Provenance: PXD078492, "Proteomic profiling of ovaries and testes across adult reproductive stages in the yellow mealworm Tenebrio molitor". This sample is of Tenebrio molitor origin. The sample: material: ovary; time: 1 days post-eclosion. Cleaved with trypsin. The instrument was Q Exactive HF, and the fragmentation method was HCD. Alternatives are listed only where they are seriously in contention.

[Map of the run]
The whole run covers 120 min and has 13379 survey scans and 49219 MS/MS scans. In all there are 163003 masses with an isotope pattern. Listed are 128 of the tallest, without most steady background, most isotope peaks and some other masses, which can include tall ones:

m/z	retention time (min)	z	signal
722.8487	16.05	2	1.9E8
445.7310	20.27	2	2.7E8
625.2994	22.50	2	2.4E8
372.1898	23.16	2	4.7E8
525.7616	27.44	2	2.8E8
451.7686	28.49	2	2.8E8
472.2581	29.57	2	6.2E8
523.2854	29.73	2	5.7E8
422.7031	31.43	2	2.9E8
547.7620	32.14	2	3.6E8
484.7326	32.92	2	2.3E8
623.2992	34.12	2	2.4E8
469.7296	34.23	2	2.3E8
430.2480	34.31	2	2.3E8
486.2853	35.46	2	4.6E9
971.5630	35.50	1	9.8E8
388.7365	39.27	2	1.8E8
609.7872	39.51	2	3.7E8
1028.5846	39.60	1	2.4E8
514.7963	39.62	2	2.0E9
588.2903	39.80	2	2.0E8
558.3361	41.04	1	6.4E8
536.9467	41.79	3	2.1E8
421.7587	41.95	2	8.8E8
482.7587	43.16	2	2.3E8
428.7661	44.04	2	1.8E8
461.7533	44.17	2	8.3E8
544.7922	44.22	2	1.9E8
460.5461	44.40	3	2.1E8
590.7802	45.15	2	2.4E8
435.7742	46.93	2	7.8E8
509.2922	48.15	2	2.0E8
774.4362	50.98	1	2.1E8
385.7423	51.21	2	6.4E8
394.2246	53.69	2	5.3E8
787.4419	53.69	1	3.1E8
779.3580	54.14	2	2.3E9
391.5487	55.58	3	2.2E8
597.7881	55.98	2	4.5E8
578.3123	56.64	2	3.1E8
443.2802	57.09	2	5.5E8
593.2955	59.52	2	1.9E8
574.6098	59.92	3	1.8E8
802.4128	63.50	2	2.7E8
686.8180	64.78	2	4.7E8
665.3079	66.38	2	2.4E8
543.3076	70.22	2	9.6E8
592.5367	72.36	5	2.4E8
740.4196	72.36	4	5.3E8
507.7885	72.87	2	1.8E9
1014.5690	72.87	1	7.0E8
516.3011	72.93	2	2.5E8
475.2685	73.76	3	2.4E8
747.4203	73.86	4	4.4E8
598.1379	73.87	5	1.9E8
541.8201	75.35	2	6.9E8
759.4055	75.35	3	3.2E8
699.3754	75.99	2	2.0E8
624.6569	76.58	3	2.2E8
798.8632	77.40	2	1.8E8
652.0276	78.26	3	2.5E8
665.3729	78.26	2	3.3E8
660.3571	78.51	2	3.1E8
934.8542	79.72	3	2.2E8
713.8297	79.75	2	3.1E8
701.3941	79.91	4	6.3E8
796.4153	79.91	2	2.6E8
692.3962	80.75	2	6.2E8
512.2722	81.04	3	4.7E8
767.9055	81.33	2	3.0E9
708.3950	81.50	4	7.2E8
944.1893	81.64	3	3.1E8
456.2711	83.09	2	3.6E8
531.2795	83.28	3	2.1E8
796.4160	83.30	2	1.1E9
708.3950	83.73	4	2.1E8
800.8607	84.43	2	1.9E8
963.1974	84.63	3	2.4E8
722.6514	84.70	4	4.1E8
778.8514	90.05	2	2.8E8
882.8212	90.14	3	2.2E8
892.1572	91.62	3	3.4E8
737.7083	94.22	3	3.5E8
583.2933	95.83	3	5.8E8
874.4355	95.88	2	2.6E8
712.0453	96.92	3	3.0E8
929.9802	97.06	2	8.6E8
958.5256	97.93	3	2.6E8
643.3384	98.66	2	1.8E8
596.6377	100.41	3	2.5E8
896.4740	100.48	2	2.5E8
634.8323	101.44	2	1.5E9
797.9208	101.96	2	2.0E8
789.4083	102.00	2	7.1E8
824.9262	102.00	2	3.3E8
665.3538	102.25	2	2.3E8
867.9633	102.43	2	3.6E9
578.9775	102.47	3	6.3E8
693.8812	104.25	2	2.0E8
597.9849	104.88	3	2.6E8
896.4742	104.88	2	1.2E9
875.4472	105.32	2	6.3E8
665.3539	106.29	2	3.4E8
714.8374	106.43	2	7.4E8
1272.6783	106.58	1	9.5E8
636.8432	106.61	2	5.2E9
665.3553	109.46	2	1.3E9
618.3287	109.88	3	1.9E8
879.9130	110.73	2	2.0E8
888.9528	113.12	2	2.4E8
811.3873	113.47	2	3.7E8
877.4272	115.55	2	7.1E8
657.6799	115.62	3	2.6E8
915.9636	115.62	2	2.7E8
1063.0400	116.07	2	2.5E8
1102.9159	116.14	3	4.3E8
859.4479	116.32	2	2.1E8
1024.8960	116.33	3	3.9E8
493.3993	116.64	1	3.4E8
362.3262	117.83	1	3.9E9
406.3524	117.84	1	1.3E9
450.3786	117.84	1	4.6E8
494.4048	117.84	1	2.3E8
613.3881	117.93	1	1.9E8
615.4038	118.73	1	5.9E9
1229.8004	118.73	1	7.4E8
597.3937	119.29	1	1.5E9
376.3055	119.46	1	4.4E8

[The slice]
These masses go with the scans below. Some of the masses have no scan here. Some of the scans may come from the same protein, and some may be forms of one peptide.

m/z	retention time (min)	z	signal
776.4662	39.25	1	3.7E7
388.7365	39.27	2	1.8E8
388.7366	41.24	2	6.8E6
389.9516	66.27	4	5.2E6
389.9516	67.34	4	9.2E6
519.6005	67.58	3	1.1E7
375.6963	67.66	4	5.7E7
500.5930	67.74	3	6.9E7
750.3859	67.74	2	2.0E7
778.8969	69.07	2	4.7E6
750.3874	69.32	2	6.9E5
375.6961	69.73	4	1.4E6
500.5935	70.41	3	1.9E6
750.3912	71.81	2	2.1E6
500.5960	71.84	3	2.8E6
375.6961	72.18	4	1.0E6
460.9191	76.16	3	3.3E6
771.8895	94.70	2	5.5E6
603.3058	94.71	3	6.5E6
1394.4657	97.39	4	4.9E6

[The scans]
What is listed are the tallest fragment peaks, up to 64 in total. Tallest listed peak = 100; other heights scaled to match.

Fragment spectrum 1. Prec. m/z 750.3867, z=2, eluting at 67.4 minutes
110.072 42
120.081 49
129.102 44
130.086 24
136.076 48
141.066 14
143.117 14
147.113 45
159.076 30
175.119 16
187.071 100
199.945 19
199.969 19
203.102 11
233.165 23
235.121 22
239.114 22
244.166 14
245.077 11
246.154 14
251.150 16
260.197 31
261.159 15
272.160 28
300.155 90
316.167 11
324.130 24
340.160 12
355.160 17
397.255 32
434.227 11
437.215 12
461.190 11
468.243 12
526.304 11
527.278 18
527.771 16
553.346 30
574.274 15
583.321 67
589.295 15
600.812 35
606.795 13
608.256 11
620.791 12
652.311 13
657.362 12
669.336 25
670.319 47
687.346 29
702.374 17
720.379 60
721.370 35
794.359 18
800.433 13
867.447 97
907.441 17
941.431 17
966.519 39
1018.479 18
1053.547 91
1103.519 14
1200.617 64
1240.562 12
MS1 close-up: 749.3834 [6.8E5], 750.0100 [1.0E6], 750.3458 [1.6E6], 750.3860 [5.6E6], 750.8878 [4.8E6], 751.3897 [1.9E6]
Fragment annotation: 110.072 is imm. H | 120.081 is imm. F | 129.102 is y1-H2O | 130.086 is y1-NH3 | 147.113 is y1 | 159.076 is a2 | 187.071 is b2 | 233.165 is int IF-CO | 251.150 is int HL | 260.197 is y2 | 261.159 is int IF | 272.160 is a3 | 300.155 is b3 | 324.130 is int HGE | 397.255 is y3 | 434.227 is y7²⁺ | 437.215 is int GEHL | 461.190 is int HGEH | 526.304 is y4 | 527.278 is y9²⁺ | 583.321 is y5 | 600.812 is y10²⁺ | 620.791 is b11²⁺ | 657.362 is y11²⁺ | 702.374 is y6-H2O | 720.379 is y6 | 867.447 is y7 | 966.519 is y8 | 1053.547 is y9 | 1103.519 is b10 | 1200.617 is y10 | 1240.562 is b11
Possible peptides:
1. GEIFSVFHGEHLK (prob. 99%)
From: Hexamerin 2 (Q95PI7)

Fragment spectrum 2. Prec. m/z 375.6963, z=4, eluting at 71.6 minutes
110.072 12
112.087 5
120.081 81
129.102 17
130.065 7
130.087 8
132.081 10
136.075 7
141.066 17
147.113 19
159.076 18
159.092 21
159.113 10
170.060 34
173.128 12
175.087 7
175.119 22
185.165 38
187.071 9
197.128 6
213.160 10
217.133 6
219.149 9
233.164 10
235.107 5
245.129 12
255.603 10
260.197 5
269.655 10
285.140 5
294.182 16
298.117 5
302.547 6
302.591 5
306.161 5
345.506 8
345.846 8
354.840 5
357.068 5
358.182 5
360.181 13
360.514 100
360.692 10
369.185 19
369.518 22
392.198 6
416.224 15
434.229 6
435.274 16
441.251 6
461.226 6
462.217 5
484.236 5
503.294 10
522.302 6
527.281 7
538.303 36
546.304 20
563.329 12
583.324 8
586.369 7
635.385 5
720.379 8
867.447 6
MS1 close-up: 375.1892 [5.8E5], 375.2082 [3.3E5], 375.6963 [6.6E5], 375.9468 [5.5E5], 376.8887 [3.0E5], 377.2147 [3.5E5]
Same neutral mass as scan 1, at another charge, but 4 min later. Shared peaks include that scan's b2, y1, y2, y5, y6, y7, y7²⁺ and y9²⁺.
Fragment annotation: 110.072 is imm. H | 120.081 is imm. F | 129.102 is y1-H2O | 130.087 is y1-NH3 | 147.113 is y1 | 159.076 is a2 | 187.071 is b2 | 260.197 is y2 | 360.692 is y6²⁺ | 434.229 is y7²⁺ | 527.281 is y9²⁺ | 583.324 is y5 | 720.379 is y6 | 867.447 is y7
Possible peptides:
1. GEIFSVFHGEHLK (prob. 99%)
From: Hexamerin 2 (Q95PI7)

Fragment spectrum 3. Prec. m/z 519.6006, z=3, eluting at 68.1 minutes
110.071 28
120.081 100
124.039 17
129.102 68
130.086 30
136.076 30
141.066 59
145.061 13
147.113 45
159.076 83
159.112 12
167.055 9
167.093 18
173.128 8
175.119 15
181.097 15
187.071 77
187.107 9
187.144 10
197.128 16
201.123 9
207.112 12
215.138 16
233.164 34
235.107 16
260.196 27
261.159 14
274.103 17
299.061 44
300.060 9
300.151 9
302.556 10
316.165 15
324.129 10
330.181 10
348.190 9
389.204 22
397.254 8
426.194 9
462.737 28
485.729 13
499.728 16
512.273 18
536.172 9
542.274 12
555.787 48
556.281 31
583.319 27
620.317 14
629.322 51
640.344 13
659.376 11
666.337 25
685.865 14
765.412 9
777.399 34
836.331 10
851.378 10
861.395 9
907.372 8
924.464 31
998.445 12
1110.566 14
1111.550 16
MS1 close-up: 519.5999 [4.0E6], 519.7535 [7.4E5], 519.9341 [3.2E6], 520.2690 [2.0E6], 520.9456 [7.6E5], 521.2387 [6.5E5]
Compared with scan 1, this peptide measures about 57.02 Da heavier. Recurring here: scan 1's b2, y1, y2 and y3. Moved by the same mass, divided by the ion's charge: that scan's y4 to 583.319, y5 to 640.344, y6 to 777.399, y7 to 924.464, y7²⁺ to 462.737.
Fragment annotation: 110.071 is imm. H | 120.081 is imm. F | 129.102 is y1-H2O | 130.086 is y1-NH3 | 147.113 is y1 | 159.076 is a2 | 159.112 is int SV-CO | 187.071 is b2 | 187.107 is int SV | 207.112 is int FS-CO | 233.164 is int IF-CO | 235.107 is int FS | 260.196 is y2 | 261.159 is int IF | 324.129 is int E(+57.02)H | 330.181 is int IFS-H2O | 348.190 is int IFS | 389.204 is y6²⁺ | 397.254 is y3 | 462.737 is y7²⁺ | 512.273 is y8²⁺ | 555.787 is y9²⁺ | 583.319 is y4 | 620.317 is y10-H2O²⁺ | 629.322 is y10²⁺ | 640.344 is y5 | 685.865 is y11²⁺ | 777.399 is y6 | 924.464 is y7 | 1110.566 is y9
Possible peptides:
1. GEIFSVFHGE(+57.02)HLK (prob. 50%)
2. GEIFSVFH(+57.02)GEHLK (prob. 30%)
3. GEIFSVFHGEH(+57.02)LK (prob. 5%)
From: Hexamerin 2 (Q95PI7)

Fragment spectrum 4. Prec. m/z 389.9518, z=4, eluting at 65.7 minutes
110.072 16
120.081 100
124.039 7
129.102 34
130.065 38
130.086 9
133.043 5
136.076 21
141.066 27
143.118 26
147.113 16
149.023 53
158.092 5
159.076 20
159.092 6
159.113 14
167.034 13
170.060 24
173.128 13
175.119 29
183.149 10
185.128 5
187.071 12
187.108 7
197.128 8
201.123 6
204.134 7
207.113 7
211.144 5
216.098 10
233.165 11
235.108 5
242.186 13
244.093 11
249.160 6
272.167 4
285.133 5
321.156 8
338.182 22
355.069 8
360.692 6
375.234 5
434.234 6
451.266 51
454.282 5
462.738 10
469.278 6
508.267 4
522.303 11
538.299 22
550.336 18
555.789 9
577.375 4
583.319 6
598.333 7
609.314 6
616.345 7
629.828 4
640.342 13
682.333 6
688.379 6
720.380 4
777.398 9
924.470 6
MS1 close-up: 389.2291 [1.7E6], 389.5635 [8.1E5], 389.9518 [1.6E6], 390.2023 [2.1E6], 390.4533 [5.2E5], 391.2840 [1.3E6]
Against scan 1, this peptide measures about 57.02 Da heavier. Recurring here: scan 1's b2 and y1. Moved by the same mass: that scan's y3 to 454.282, y4 to 583.319, y5 to 640.342, y6 to 777.398, y7 to 924.470.
Fragment annotation: 110.072 is imm. H | 120.081 is imm. F | 129.102 is y1-H2O | 130.086 is y1-NH3 | 147.113 is y1 | 159.076 is a2 | 187.071 is b2 | 242.186 is y2-H2O | 454.282 is y3 | 462.738 is y7²⁺ | 555.789 is y9²⁺ | 583.319 is y4 | 640.342 is y5 | 777.398 is y6 | 924.470 is y7
Possible peptides:
1. GEIFSVFHGEH(+57.02)LK (prob. 70%)
2. GEIFSVFHGE(+57.02)HLK (prob. 5%)
From: Hexamerin 2 (Q95PI7), if the peptide is right

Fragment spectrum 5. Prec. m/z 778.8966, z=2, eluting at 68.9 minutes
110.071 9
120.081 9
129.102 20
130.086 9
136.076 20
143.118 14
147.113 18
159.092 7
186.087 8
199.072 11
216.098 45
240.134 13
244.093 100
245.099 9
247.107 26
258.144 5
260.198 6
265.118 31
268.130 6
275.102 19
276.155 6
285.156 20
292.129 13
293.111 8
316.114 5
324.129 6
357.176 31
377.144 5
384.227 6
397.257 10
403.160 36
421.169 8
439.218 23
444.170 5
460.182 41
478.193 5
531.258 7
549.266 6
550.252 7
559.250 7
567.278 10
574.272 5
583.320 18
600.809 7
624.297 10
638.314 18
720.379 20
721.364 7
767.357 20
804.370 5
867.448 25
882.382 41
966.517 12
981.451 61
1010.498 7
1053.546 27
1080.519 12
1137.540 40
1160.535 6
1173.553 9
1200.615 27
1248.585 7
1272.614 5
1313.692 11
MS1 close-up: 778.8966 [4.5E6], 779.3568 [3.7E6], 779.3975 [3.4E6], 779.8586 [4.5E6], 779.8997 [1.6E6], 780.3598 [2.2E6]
Fragment annotation: 110.071 is imm. H | 120.081 is imm. F | 129.102 is y1-H2O | 130.086 is y1-NH3 | 147.113 is y1 | 216.098 is a2 | 244.093 is b2 | 260.198 is y2 | 324.129 is int HGE | 357.176 is b3 | 397.257 is y3 | 583.320 is y5 | 600.809 is y10²⁺ | 720.379 is y6 | 867.448 is y7 | 966.517 is y8 | 1053.546 is y9 | 1160.535 is b10 | 1200.615 is y10 | 1313.692 is y11
Possible peptides:
1. GE(+57.02)IFSVFHGEHLK (prob. 40%)
2. (+57.02)-GEIFSVFHGEHLK (prob. 30%)
From: Hexamerin 2 (Q95PI7), if the peptide is right

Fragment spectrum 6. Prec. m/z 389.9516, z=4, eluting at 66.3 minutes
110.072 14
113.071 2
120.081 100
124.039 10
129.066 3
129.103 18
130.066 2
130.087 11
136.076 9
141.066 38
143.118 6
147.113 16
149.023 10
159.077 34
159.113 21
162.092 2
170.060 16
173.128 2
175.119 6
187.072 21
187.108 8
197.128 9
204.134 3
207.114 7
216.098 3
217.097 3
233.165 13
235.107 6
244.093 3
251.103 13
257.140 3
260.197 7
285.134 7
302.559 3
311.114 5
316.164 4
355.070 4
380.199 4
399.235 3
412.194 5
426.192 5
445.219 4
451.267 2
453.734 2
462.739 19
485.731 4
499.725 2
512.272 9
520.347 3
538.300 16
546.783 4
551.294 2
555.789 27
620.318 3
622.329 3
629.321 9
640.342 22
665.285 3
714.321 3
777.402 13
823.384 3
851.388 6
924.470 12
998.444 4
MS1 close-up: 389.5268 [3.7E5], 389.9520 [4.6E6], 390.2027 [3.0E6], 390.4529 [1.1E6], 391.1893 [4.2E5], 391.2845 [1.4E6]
Relative to scan 1, the neutral mass is about 57.02 Da heavier. The peaks in common include scan 1's b2, y1 and y2. Shifted by that mass, divided by the ion's charge: scan 1's y5 to 640.342, y6 to 777.402, y7 to 924.470, y7²⁺ to 462.739, y9²⁺ to 555.789.
Fragment annotation: 110.072 is imm. H | 120.081 is imm. F | 129.103 is y1-H2O | 130.087 is y1-NH3 | 147.113 is y1 | 159.077 is a2 | 159.113 is int SV-CO | 187.072 is b2 | 187.108 is int SV | 207.114 is int FS-CO | 217.097 is int FS-H2O | 235.107 is int FS | 257.140 is int FH-CO | 260.197 is y2 | 285.134 is int FH | 380.199 is y6-H2O²⁺ | 453.734 is y7-H2O²⁺ | 462.739 is y7²⁺ | 512.272 is y8²⁺ | 546.783 is y9-H2O²⁺ | 555.789 is y9²⁺ | 620.318 is y10-H2O²⁺ | 622.329 is y5-H2O | 629.321 is y10²⁺ | 640.342 is y5 | 777.402 is y6 | 924.470 is y7
Possible peptides:
1. GEIFSVFHGEH(+57.02)LK (prob. 50%)
2. GEIFSVFHGE(+57.02)HLK (prob. 25%)
From: Hexamerin 2 (Q95PI7), if the peptide is right

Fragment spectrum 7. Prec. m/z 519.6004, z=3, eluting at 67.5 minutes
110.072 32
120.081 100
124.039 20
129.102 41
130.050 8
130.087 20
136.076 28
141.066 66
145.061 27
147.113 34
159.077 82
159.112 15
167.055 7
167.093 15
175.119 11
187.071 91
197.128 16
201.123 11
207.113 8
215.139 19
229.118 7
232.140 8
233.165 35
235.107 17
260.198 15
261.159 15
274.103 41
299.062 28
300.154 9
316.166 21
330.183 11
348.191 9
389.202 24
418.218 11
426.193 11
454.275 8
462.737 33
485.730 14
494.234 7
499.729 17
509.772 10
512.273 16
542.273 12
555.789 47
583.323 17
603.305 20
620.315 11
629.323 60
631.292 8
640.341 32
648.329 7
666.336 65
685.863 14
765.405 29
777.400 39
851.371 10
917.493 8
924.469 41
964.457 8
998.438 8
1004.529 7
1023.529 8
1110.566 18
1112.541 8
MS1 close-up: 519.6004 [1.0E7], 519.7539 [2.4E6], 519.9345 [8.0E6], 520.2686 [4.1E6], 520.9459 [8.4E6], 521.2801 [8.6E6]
Against scan 1, the neutral mass is about 57.02 Da heavier. Recurring here: scan 1's b2, b3, y1 and y2. Shifted by that mass: scan 1's y3 to 454.275, y4 to 583.323, y5 to 640.341, y6 to 777.400, y7 to 924.469.
Fragment annotation: 110.072 is imm. H | 120.081 is imm. F | 129.102 is y1-H2O | 130.087 is y1-NH3 | 147.113 is y1 | 159.077 is a2 | 187.071 is b2 | 207.113 is int FS-CO | 233.165 is int IF-CO | 235.107 is int FS | 260.198 is y2 | 261.159 is int IF | 300.154 is b3 | 330.183 is int IFS-H2O | 348.191 is int IFS | 389.202 is y6²⁺ | 454.275 is y3 | 462.737 is y7²⁺ | 494.234 is int GEH(+57.02)L | 512.273 is y8²⁺ | 555.789 is y9²⁺ | 583.323 is y4 | 620.315 is y10-H2O²⁺ | 629.323 is y10²⁺ | 640.341 is y5 | 685.863 is y11²⁺ | 777.400 is y6 | 924.469 is y7 | 1023.529 is y8 | 1110.566 is y9
Possible peptides:
1. GEIFSVFHGEH(+57.02)LK (prob. 70%)
From: Hexamerin 2 (Q95PI7), if the peptide is right

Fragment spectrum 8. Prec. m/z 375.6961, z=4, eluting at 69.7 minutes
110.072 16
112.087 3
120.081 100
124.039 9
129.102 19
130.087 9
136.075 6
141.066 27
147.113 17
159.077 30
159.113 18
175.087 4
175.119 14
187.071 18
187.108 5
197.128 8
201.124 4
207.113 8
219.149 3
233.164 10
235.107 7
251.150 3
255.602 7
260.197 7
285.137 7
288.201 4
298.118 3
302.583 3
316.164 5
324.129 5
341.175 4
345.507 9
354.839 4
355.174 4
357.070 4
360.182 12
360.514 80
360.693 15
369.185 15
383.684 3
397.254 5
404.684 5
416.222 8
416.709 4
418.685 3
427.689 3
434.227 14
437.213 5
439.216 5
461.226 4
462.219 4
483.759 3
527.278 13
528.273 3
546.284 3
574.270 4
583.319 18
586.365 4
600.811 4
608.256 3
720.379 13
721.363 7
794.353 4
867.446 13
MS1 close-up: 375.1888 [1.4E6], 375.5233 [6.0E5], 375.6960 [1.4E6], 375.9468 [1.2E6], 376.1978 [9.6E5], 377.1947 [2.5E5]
The same precursor as scan 2, but 2 min earlier. Shared peaks include scan 2's y1, y2, y5, y6, y6²⁺, y7, y7²⁺ and y9²⁺.
Fragment annotation: 110.072 is imm. H | 120.081 is imm. F | 129.102 is y1-H2O | 130.087 is y1-NH3 | 147.113 is y1 | 159.077 is a2 | 159.113 is int SV-CO | 187.071 is b2 | 187.108 is int SV | 207.113 is int FS-CO | 235.107 is int FS | 251.150 is int HL | 260.197 is y2 | 285.137 is int FH | 324.129 is int HGE | 360.693 is y6²⁺ | 397.254 is y3 | 434.227 is y7²⁺ | 437.213 is int GEHL | 483.759 is y8²⁺ | 527.278 is y9²⁺ | 583.319 is y5 | 600.811 is y10²⁺ | 720.379 is y6 | 867.446 is y7
Possible peptides:
1. GEIFSVFHGEHLK (prob. 99%)
From: Hexamerin 2 (Q95PI7)

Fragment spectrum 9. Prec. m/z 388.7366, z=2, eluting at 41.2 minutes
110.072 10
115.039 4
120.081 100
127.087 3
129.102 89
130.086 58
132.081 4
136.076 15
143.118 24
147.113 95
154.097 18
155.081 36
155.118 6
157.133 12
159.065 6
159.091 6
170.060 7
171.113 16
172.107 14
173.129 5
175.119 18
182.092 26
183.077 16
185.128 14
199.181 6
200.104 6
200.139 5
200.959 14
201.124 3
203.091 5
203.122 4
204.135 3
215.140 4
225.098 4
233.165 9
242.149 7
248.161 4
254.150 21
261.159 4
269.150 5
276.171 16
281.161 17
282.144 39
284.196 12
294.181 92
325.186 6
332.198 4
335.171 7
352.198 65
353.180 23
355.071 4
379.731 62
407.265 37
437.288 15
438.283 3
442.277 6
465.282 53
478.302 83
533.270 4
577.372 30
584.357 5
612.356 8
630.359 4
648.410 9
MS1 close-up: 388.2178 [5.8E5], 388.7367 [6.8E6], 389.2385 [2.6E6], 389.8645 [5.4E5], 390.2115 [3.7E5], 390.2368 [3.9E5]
Fragment annotation: 120.081 is imm. F | 129.102 is y1-H2O | 130.086 is y1-NH3 | 143.118 is int AV-CO | 147.113 is y1 | 157.133 is int AL-CO | 171.113 is int AV | 172.107 is a2 | 182.092 is b2-H2O | 183.077 is b2-NH3 | 185.128 is int AL | 200.104 is b2 | 233.165 is int LF-CO | 242.149 is int AVA | 261.159 is int LF | 276.171 is y2-H2O | 281.161 is b3-H2O | 282.144 is b3-NH3 | 284.196 is int VAL | 294.181 is y2 | 332.198 is int ALF | 352.198 is b4-H2O | 353.180 is b4-NH3 | 379.731 is parent-H2O²⁺ | 407.265 is y3 | 465.282 is b5-H2O | 478.302 is y4 | 577.372 is y5 | 612.356 is b6-H2O | 630.359 is b6 | 648.410 is y6
Possible peptides:
1. QAVALFK (prob. 99%)
From: Hexamerin 2 (Q95PI7)

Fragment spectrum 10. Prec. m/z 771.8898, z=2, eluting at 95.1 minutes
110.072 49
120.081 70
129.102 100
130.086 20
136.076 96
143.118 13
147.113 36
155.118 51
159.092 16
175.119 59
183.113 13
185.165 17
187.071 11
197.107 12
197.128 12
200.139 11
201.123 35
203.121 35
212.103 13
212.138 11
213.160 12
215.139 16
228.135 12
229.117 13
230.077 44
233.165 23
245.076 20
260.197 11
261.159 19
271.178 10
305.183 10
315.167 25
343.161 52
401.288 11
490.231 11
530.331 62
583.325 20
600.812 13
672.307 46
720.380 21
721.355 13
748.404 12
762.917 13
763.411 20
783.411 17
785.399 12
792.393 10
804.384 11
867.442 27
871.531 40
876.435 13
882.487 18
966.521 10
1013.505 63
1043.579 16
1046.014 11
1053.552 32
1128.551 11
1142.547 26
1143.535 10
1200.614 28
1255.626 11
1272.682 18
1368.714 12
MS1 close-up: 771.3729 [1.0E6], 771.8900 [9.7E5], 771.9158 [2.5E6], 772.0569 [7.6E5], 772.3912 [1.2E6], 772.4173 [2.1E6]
Compared with scan 1, the neutral mass is about 43.01 Da heavier. The peaks in common include that scan's y2, y5, y6, y7, y8, y9, y10 and y10²⁺. Moved by the same mass: scan 1's b2 to 230.077, b3 to 343.161.
Fragment annotation: 110.072 is imm. H | 120.081 is imm. F | 129.102 is y1-H2O | 130.086 is y1-NH3 | 147.113 is y1 | 230.077 is b2 | 260.197 is y2 | 315.167 is a3 | 343.161 is b3 | 490.231 is b4 | 583.325 is y5 | 600.812 is y10²⁺ | 720.380 is y6 | 867.442 is y7 | 966.521 is y8 | 1053.552 is y9 | 1200.614 is y10
Possible peptides:
1. (+43.01)-GEIFSVFHGEHLK (prob. 75%)
From: Hexamerin 2 (Q95PI7), if the peptide is right

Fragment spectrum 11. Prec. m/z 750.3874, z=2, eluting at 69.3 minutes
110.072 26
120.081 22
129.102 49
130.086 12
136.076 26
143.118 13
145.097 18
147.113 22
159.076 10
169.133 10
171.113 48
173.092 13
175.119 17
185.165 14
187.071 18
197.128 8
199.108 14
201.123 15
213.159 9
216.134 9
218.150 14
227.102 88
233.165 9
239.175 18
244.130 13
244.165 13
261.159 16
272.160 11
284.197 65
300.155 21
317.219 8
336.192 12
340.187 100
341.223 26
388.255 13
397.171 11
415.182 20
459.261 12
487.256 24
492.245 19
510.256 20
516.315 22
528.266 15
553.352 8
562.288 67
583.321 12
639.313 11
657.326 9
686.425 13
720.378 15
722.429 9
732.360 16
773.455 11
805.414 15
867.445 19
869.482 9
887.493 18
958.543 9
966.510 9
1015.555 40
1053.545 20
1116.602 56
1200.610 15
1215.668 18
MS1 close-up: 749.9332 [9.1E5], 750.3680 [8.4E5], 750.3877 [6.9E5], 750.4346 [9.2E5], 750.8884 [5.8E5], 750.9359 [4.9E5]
Same precursor as scan 1, but 2 min later. Shared peaks include scan 1's b3, y1, y5, y6, y7, y8, y9 and y10.
Fragment annotation: 110.072 is imm. H | 120.081 is imm. F | 129.102 is y1-H2O | 130.086 is y1-NH3 | 147.113 is y1 | 159.076 is a2 | 187.071 is b2 | 272.160 is a3 | 300.155 is b3 | 583.321 is y5 | 720.378 is y6 | 867.445 is y7 | 966.510 is y8 | 1053.545 is y9 | 1200.610 is y10
Possible peptides:
1. GEIFSVFHGEHLK (prob. 99%)
From: Hexamerin 2 (Q95PI7)
Likely interfering peptide: VAIVTGANSGIGAAVAK/2 at m/z 749.93, with 171.113 is b2 | 218.150 is y2 | 284.197 is b3 | 317.219 is y3 | 388.255 is y4 | 516.315 is y6 | 773.455 is y9 | 887.493 is y10 | 1015.555 is y12 | 1116.602 is y13 | 1215.668 is y14

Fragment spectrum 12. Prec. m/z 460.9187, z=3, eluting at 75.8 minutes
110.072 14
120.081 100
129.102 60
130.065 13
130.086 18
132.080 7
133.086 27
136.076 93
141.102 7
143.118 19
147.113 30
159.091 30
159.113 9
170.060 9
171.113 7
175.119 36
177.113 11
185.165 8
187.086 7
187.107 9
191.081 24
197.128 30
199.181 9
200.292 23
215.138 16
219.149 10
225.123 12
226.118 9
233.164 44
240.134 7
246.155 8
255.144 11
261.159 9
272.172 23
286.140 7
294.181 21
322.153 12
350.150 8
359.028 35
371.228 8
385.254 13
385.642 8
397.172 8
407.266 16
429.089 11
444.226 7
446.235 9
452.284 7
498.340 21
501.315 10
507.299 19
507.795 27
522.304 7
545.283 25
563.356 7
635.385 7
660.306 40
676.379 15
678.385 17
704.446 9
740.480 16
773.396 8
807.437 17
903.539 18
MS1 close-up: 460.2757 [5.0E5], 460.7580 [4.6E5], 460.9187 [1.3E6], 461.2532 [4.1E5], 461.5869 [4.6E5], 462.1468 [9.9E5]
Fragment annotation: 136.076 is imm. Y | 159.091 is imm. W | 175.119 is y1 | 255.144 is y2-NH3 | 272.172 is y2 | 322.153 is a2 | 350.150 is b2 | 385.254 is y3 | 498.340 is y4 | 507.795 is y8-NH3²⁺ | 740.480 is y6 | 903.539 is y7
Possible peptides:
1. YWQYGK(+57.02)LLPR (prob. 75%)
From: Hexamerin 2 (Q95PI7), if the peptide is right

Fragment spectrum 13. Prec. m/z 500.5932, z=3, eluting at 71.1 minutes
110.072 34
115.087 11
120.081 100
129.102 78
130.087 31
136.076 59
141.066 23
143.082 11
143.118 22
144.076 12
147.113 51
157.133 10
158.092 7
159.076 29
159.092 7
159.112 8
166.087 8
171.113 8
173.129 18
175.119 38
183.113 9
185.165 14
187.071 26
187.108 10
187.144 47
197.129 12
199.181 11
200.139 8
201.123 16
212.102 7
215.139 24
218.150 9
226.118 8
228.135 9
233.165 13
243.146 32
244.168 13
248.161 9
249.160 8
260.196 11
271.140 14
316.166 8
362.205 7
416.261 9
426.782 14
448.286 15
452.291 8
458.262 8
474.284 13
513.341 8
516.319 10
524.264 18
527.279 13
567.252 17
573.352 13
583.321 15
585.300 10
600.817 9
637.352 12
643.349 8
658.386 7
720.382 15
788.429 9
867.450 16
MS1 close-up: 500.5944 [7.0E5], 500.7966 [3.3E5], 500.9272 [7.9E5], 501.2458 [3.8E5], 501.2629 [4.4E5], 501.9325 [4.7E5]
The same neutral mass as scan 1, in a different charge state, but 4 min later. Recurring here: scan 1's b2, y1, y2, y5, y6, y7, y9²⁺ and y10²⁺.
Fragment annotation: 110.072 is imm. H | 120.081 is imm. F | 129.102 is y1-H2O | 130.087 is y1-NH3 | 147.113 is y1 | 159.076 is a2 | 187.071 is b2 | 260.196 is y2 | 527.279 is y9²⁺ | 583.321 is y5 | 600.817 is y10²⁺ | 720.382 is y6 | 867.450 is y7
Possible peptides:
1. GEIFSVFHGEHLK (prob. 99%)
From: Hexamerin 2 (Q95PI7)

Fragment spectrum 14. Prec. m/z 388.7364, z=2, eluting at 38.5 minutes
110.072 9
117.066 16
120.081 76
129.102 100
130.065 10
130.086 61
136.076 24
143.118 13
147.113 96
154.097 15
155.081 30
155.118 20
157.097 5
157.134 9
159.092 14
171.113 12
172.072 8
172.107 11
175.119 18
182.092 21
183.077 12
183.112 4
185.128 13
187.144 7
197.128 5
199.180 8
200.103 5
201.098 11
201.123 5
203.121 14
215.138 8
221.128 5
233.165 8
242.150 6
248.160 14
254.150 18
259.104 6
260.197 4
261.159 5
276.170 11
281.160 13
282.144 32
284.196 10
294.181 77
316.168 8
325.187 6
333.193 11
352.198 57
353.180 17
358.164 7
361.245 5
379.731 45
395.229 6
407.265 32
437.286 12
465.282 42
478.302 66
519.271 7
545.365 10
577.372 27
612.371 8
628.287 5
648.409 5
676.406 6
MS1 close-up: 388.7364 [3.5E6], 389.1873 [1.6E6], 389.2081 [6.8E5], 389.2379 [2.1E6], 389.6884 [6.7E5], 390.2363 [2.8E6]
Same precursor as scan 9, but 3 min earlier. Shared peaks include that scan's b2, y1, y2, y3, y4, y5 and y6.
Fragment annotation: 120.081 is imm. F | 129.102 is y1-H2O | 130.086 is y1-NH3 | 143.118 is int AV-CO | 147.113 is y1 | 157.134 is int AL-CO | 171.113 is int AV | 172.107 is a2 | 182.092 is b2-H2O | 183.077 is b2-NH3 | 185.128 is int AL | 200.103 is b2 | 233.165 is int LF-CO | 242.150 is int AVA | 261.159 is int LF | 276.170 is y2-H2O | 281.160 is b3-H2O | 282.144 is b3-NH3 | 284.196 is int VAL | 294.181 is y2 | 352.198 is b4-H2O | 353.180 is b4-NH3 | 379.731 is parent-H2O²⁺ | 407.265 is y3 | 465.282 is b5-H2O | 478.302 is y4 | 577.372 is y5 | 648.409 is y6
Possible peptides:
1. QAVALFK (prob. 99%)
From: Hexamerin 2 (Q95PI7)

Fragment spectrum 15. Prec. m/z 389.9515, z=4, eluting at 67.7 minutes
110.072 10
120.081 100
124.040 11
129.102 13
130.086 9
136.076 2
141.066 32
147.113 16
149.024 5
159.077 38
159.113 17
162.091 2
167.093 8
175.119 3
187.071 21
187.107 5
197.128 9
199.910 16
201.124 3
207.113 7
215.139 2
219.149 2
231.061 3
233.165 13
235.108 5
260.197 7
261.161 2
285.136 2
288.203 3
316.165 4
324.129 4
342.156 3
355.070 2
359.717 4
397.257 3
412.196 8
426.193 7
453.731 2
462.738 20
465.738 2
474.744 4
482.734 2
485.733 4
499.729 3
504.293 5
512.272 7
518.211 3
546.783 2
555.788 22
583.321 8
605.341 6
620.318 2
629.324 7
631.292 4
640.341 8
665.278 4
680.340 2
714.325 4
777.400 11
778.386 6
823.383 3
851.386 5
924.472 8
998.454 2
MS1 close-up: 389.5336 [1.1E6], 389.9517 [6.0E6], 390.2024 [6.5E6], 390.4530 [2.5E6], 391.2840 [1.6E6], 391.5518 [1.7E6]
Against scan 11, the neutral mass is about 57.02 Da heavier. Recurring here: scan 11's b2 and y1. Shifted by that mass: that scan's y5 to 640.341, y6 to 777.400, y7 to 924.472.
Fragment annotation: 110.072 is imm. H | 120.081 is imm. F | 129.102 is y1-H2O | 130.086 is y1-NH3 | 147.113 is y1 | 159.077 is a2 | 159.113 is int SV-CO | 187.071 is b2 | 187.107 is int SV | 207.113 is int FS-CO | 233.165 is int IF-CO | 235.108 is int FS | 260.197 is y2 | 261.161 is int IF | 285.136 is int FH | 324.129 is int E(+57.02)H | 342.156 is int FHG | 397.257 is y3 | 453.731 is y7-H2O²⁺ | 462.738 is y7²⁺ | 512.272 is y8²⁺ | 518.211 is int HGE(+57.02)H | 546.783 is y9-H2O²⁺ | 555.788 is y9²⁺ | 583.321 is y4 | 620.318 is y10-H2O²⁺ | 629.324 is y10²⁺ | 640.341 is y5 | 777.400 is y6 | 924.472 is y7
Possible peptides:
1. GEIFSVFHGE(+57.02)HLK (prob. 65%)
2. GEIFSVFH(+57.02)GEHLK (prob. 10%)
3. GEIFSVFHGEH(+57.02)LK (prob. 10%)
From: Hexamerin 2 (Q95PI7)

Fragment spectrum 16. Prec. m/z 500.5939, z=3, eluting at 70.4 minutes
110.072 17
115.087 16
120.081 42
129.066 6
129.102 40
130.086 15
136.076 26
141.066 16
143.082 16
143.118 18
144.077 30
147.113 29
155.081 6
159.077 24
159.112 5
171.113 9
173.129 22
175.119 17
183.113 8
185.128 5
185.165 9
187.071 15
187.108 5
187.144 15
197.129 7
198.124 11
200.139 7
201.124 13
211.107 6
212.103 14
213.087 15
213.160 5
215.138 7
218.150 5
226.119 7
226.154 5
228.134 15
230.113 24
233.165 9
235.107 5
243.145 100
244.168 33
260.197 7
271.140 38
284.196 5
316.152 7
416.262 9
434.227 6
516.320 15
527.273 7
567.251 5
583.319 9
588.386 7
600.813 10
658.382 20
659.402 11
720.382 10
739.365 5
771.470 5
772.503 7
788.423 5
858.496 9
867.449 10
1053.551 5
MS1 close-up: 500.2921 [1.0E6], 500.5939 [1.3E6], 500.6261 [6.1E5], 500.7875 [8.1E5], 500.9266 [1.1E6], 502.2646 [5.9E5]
The same neutral mass as scan 11, in a different charge state. The peaks in common include that scan's b2, y1, y5, y6, y7 and y9.
Fragment annotation: 110.072 is imm. H | 120.081 is imm. F | 129.102 is y1-H2O | 130.086 is y1-NH3 | 147.113 is y1 | 159.077 is a2 | 187.071 is b2 | 260.197 is y2 | 434.227 is y7²⁺ | 527.273 is y9²⁺ | 583.319 is y5 | 600.813 is y10²⁺ | 720.382 is y6 | 867.449 is y7 | 1053.551 is y9
Possible peptides:
1. GEIFSVFHGEHLK (prob. 99%)
From: Hexamerin 2 (Q95PI7)

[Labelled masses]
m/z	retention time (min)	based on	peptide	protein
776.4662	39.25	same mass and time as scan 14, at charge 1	QAVALFK	Hexamerin 2 (Q95PI7)
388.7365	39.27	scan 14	QAVALFK	Hexamerin 2 (Q95PI7)
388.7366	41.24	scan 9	QAVALFK	Hexamerin 2 (Q95PI7)
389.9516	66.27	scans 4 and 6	GEIFSVFHGEH(+57.02)LK (uncertain)	Hexamerin 2 (Q95PI7), if the peptide is right
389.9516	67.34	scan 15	GEIFSVFHGE(+57.02)HLK (site uncertain)	Hexamerin 2 (Q95PI7)
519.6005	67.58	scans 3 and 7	GEIFSVFHGEH(+57.02)LK (uncertain)	Hexamerin 2 (Q95PI7), if the peptide is right
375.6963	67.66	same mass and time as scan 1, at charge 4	GEIFSVFHGEHLK	Hexamerin 2 (Q95PI7)
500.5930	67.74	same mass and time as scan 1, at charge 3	GEIFSVFHGEHLK	Hexamerin 2 (Q95PI7)
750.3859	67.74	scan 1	GEIFSVFHGEHLK	Hexamerin 2 (Q95PI7)
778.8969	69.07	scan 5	GE(+57.02)IFSVFHGEHLK (only a guess)	Hexamerin 2 (Q95PI7), if the peptide is right
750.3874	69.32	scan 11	GEIFSVFHGEHLK	Hexamerin 2 (Q95PI7)
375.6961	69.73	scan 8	GEIFSVFHGEHLK	Hexamerin 2 (Q95PI7)
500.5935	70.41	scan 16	GEIFSVFHGEHLK	Hexamerin 2 (Q95PI7)
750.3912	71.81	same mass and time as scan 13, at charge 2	GEIFSVFHGEHLK	Hexamerin 2 (Q95PI7)
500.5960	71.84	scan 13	GEIFSVFHGEHLK	Hexamerin 2 (Q95PI7)
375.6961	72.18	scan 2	GEIFSVFHGEHLK	Hexamerin 2 (Q95PI7)
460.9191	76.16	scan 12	YWQYGK(+57.02)LLPR (uncertain)	Hexamerin 2 (Q95PI7), if the peptide is right
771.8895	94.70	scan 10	(+43.01)-GEIFSVFHGEHLK (uncertain)	Hexamerin 2 (Q95PI7), if the peptide is right
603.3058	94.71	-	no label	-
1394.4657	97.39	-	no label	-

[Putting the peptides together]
- Scans 1, 2, 3, 8, 9, 11, 13, 14, 15 and 16: 2 peptides of Hexamerin 2 (Q95PI7). These scans cover residues 86-105 of its 702 residues. Scans 4, 5, 6, 7, 10 and 12 may belong here too.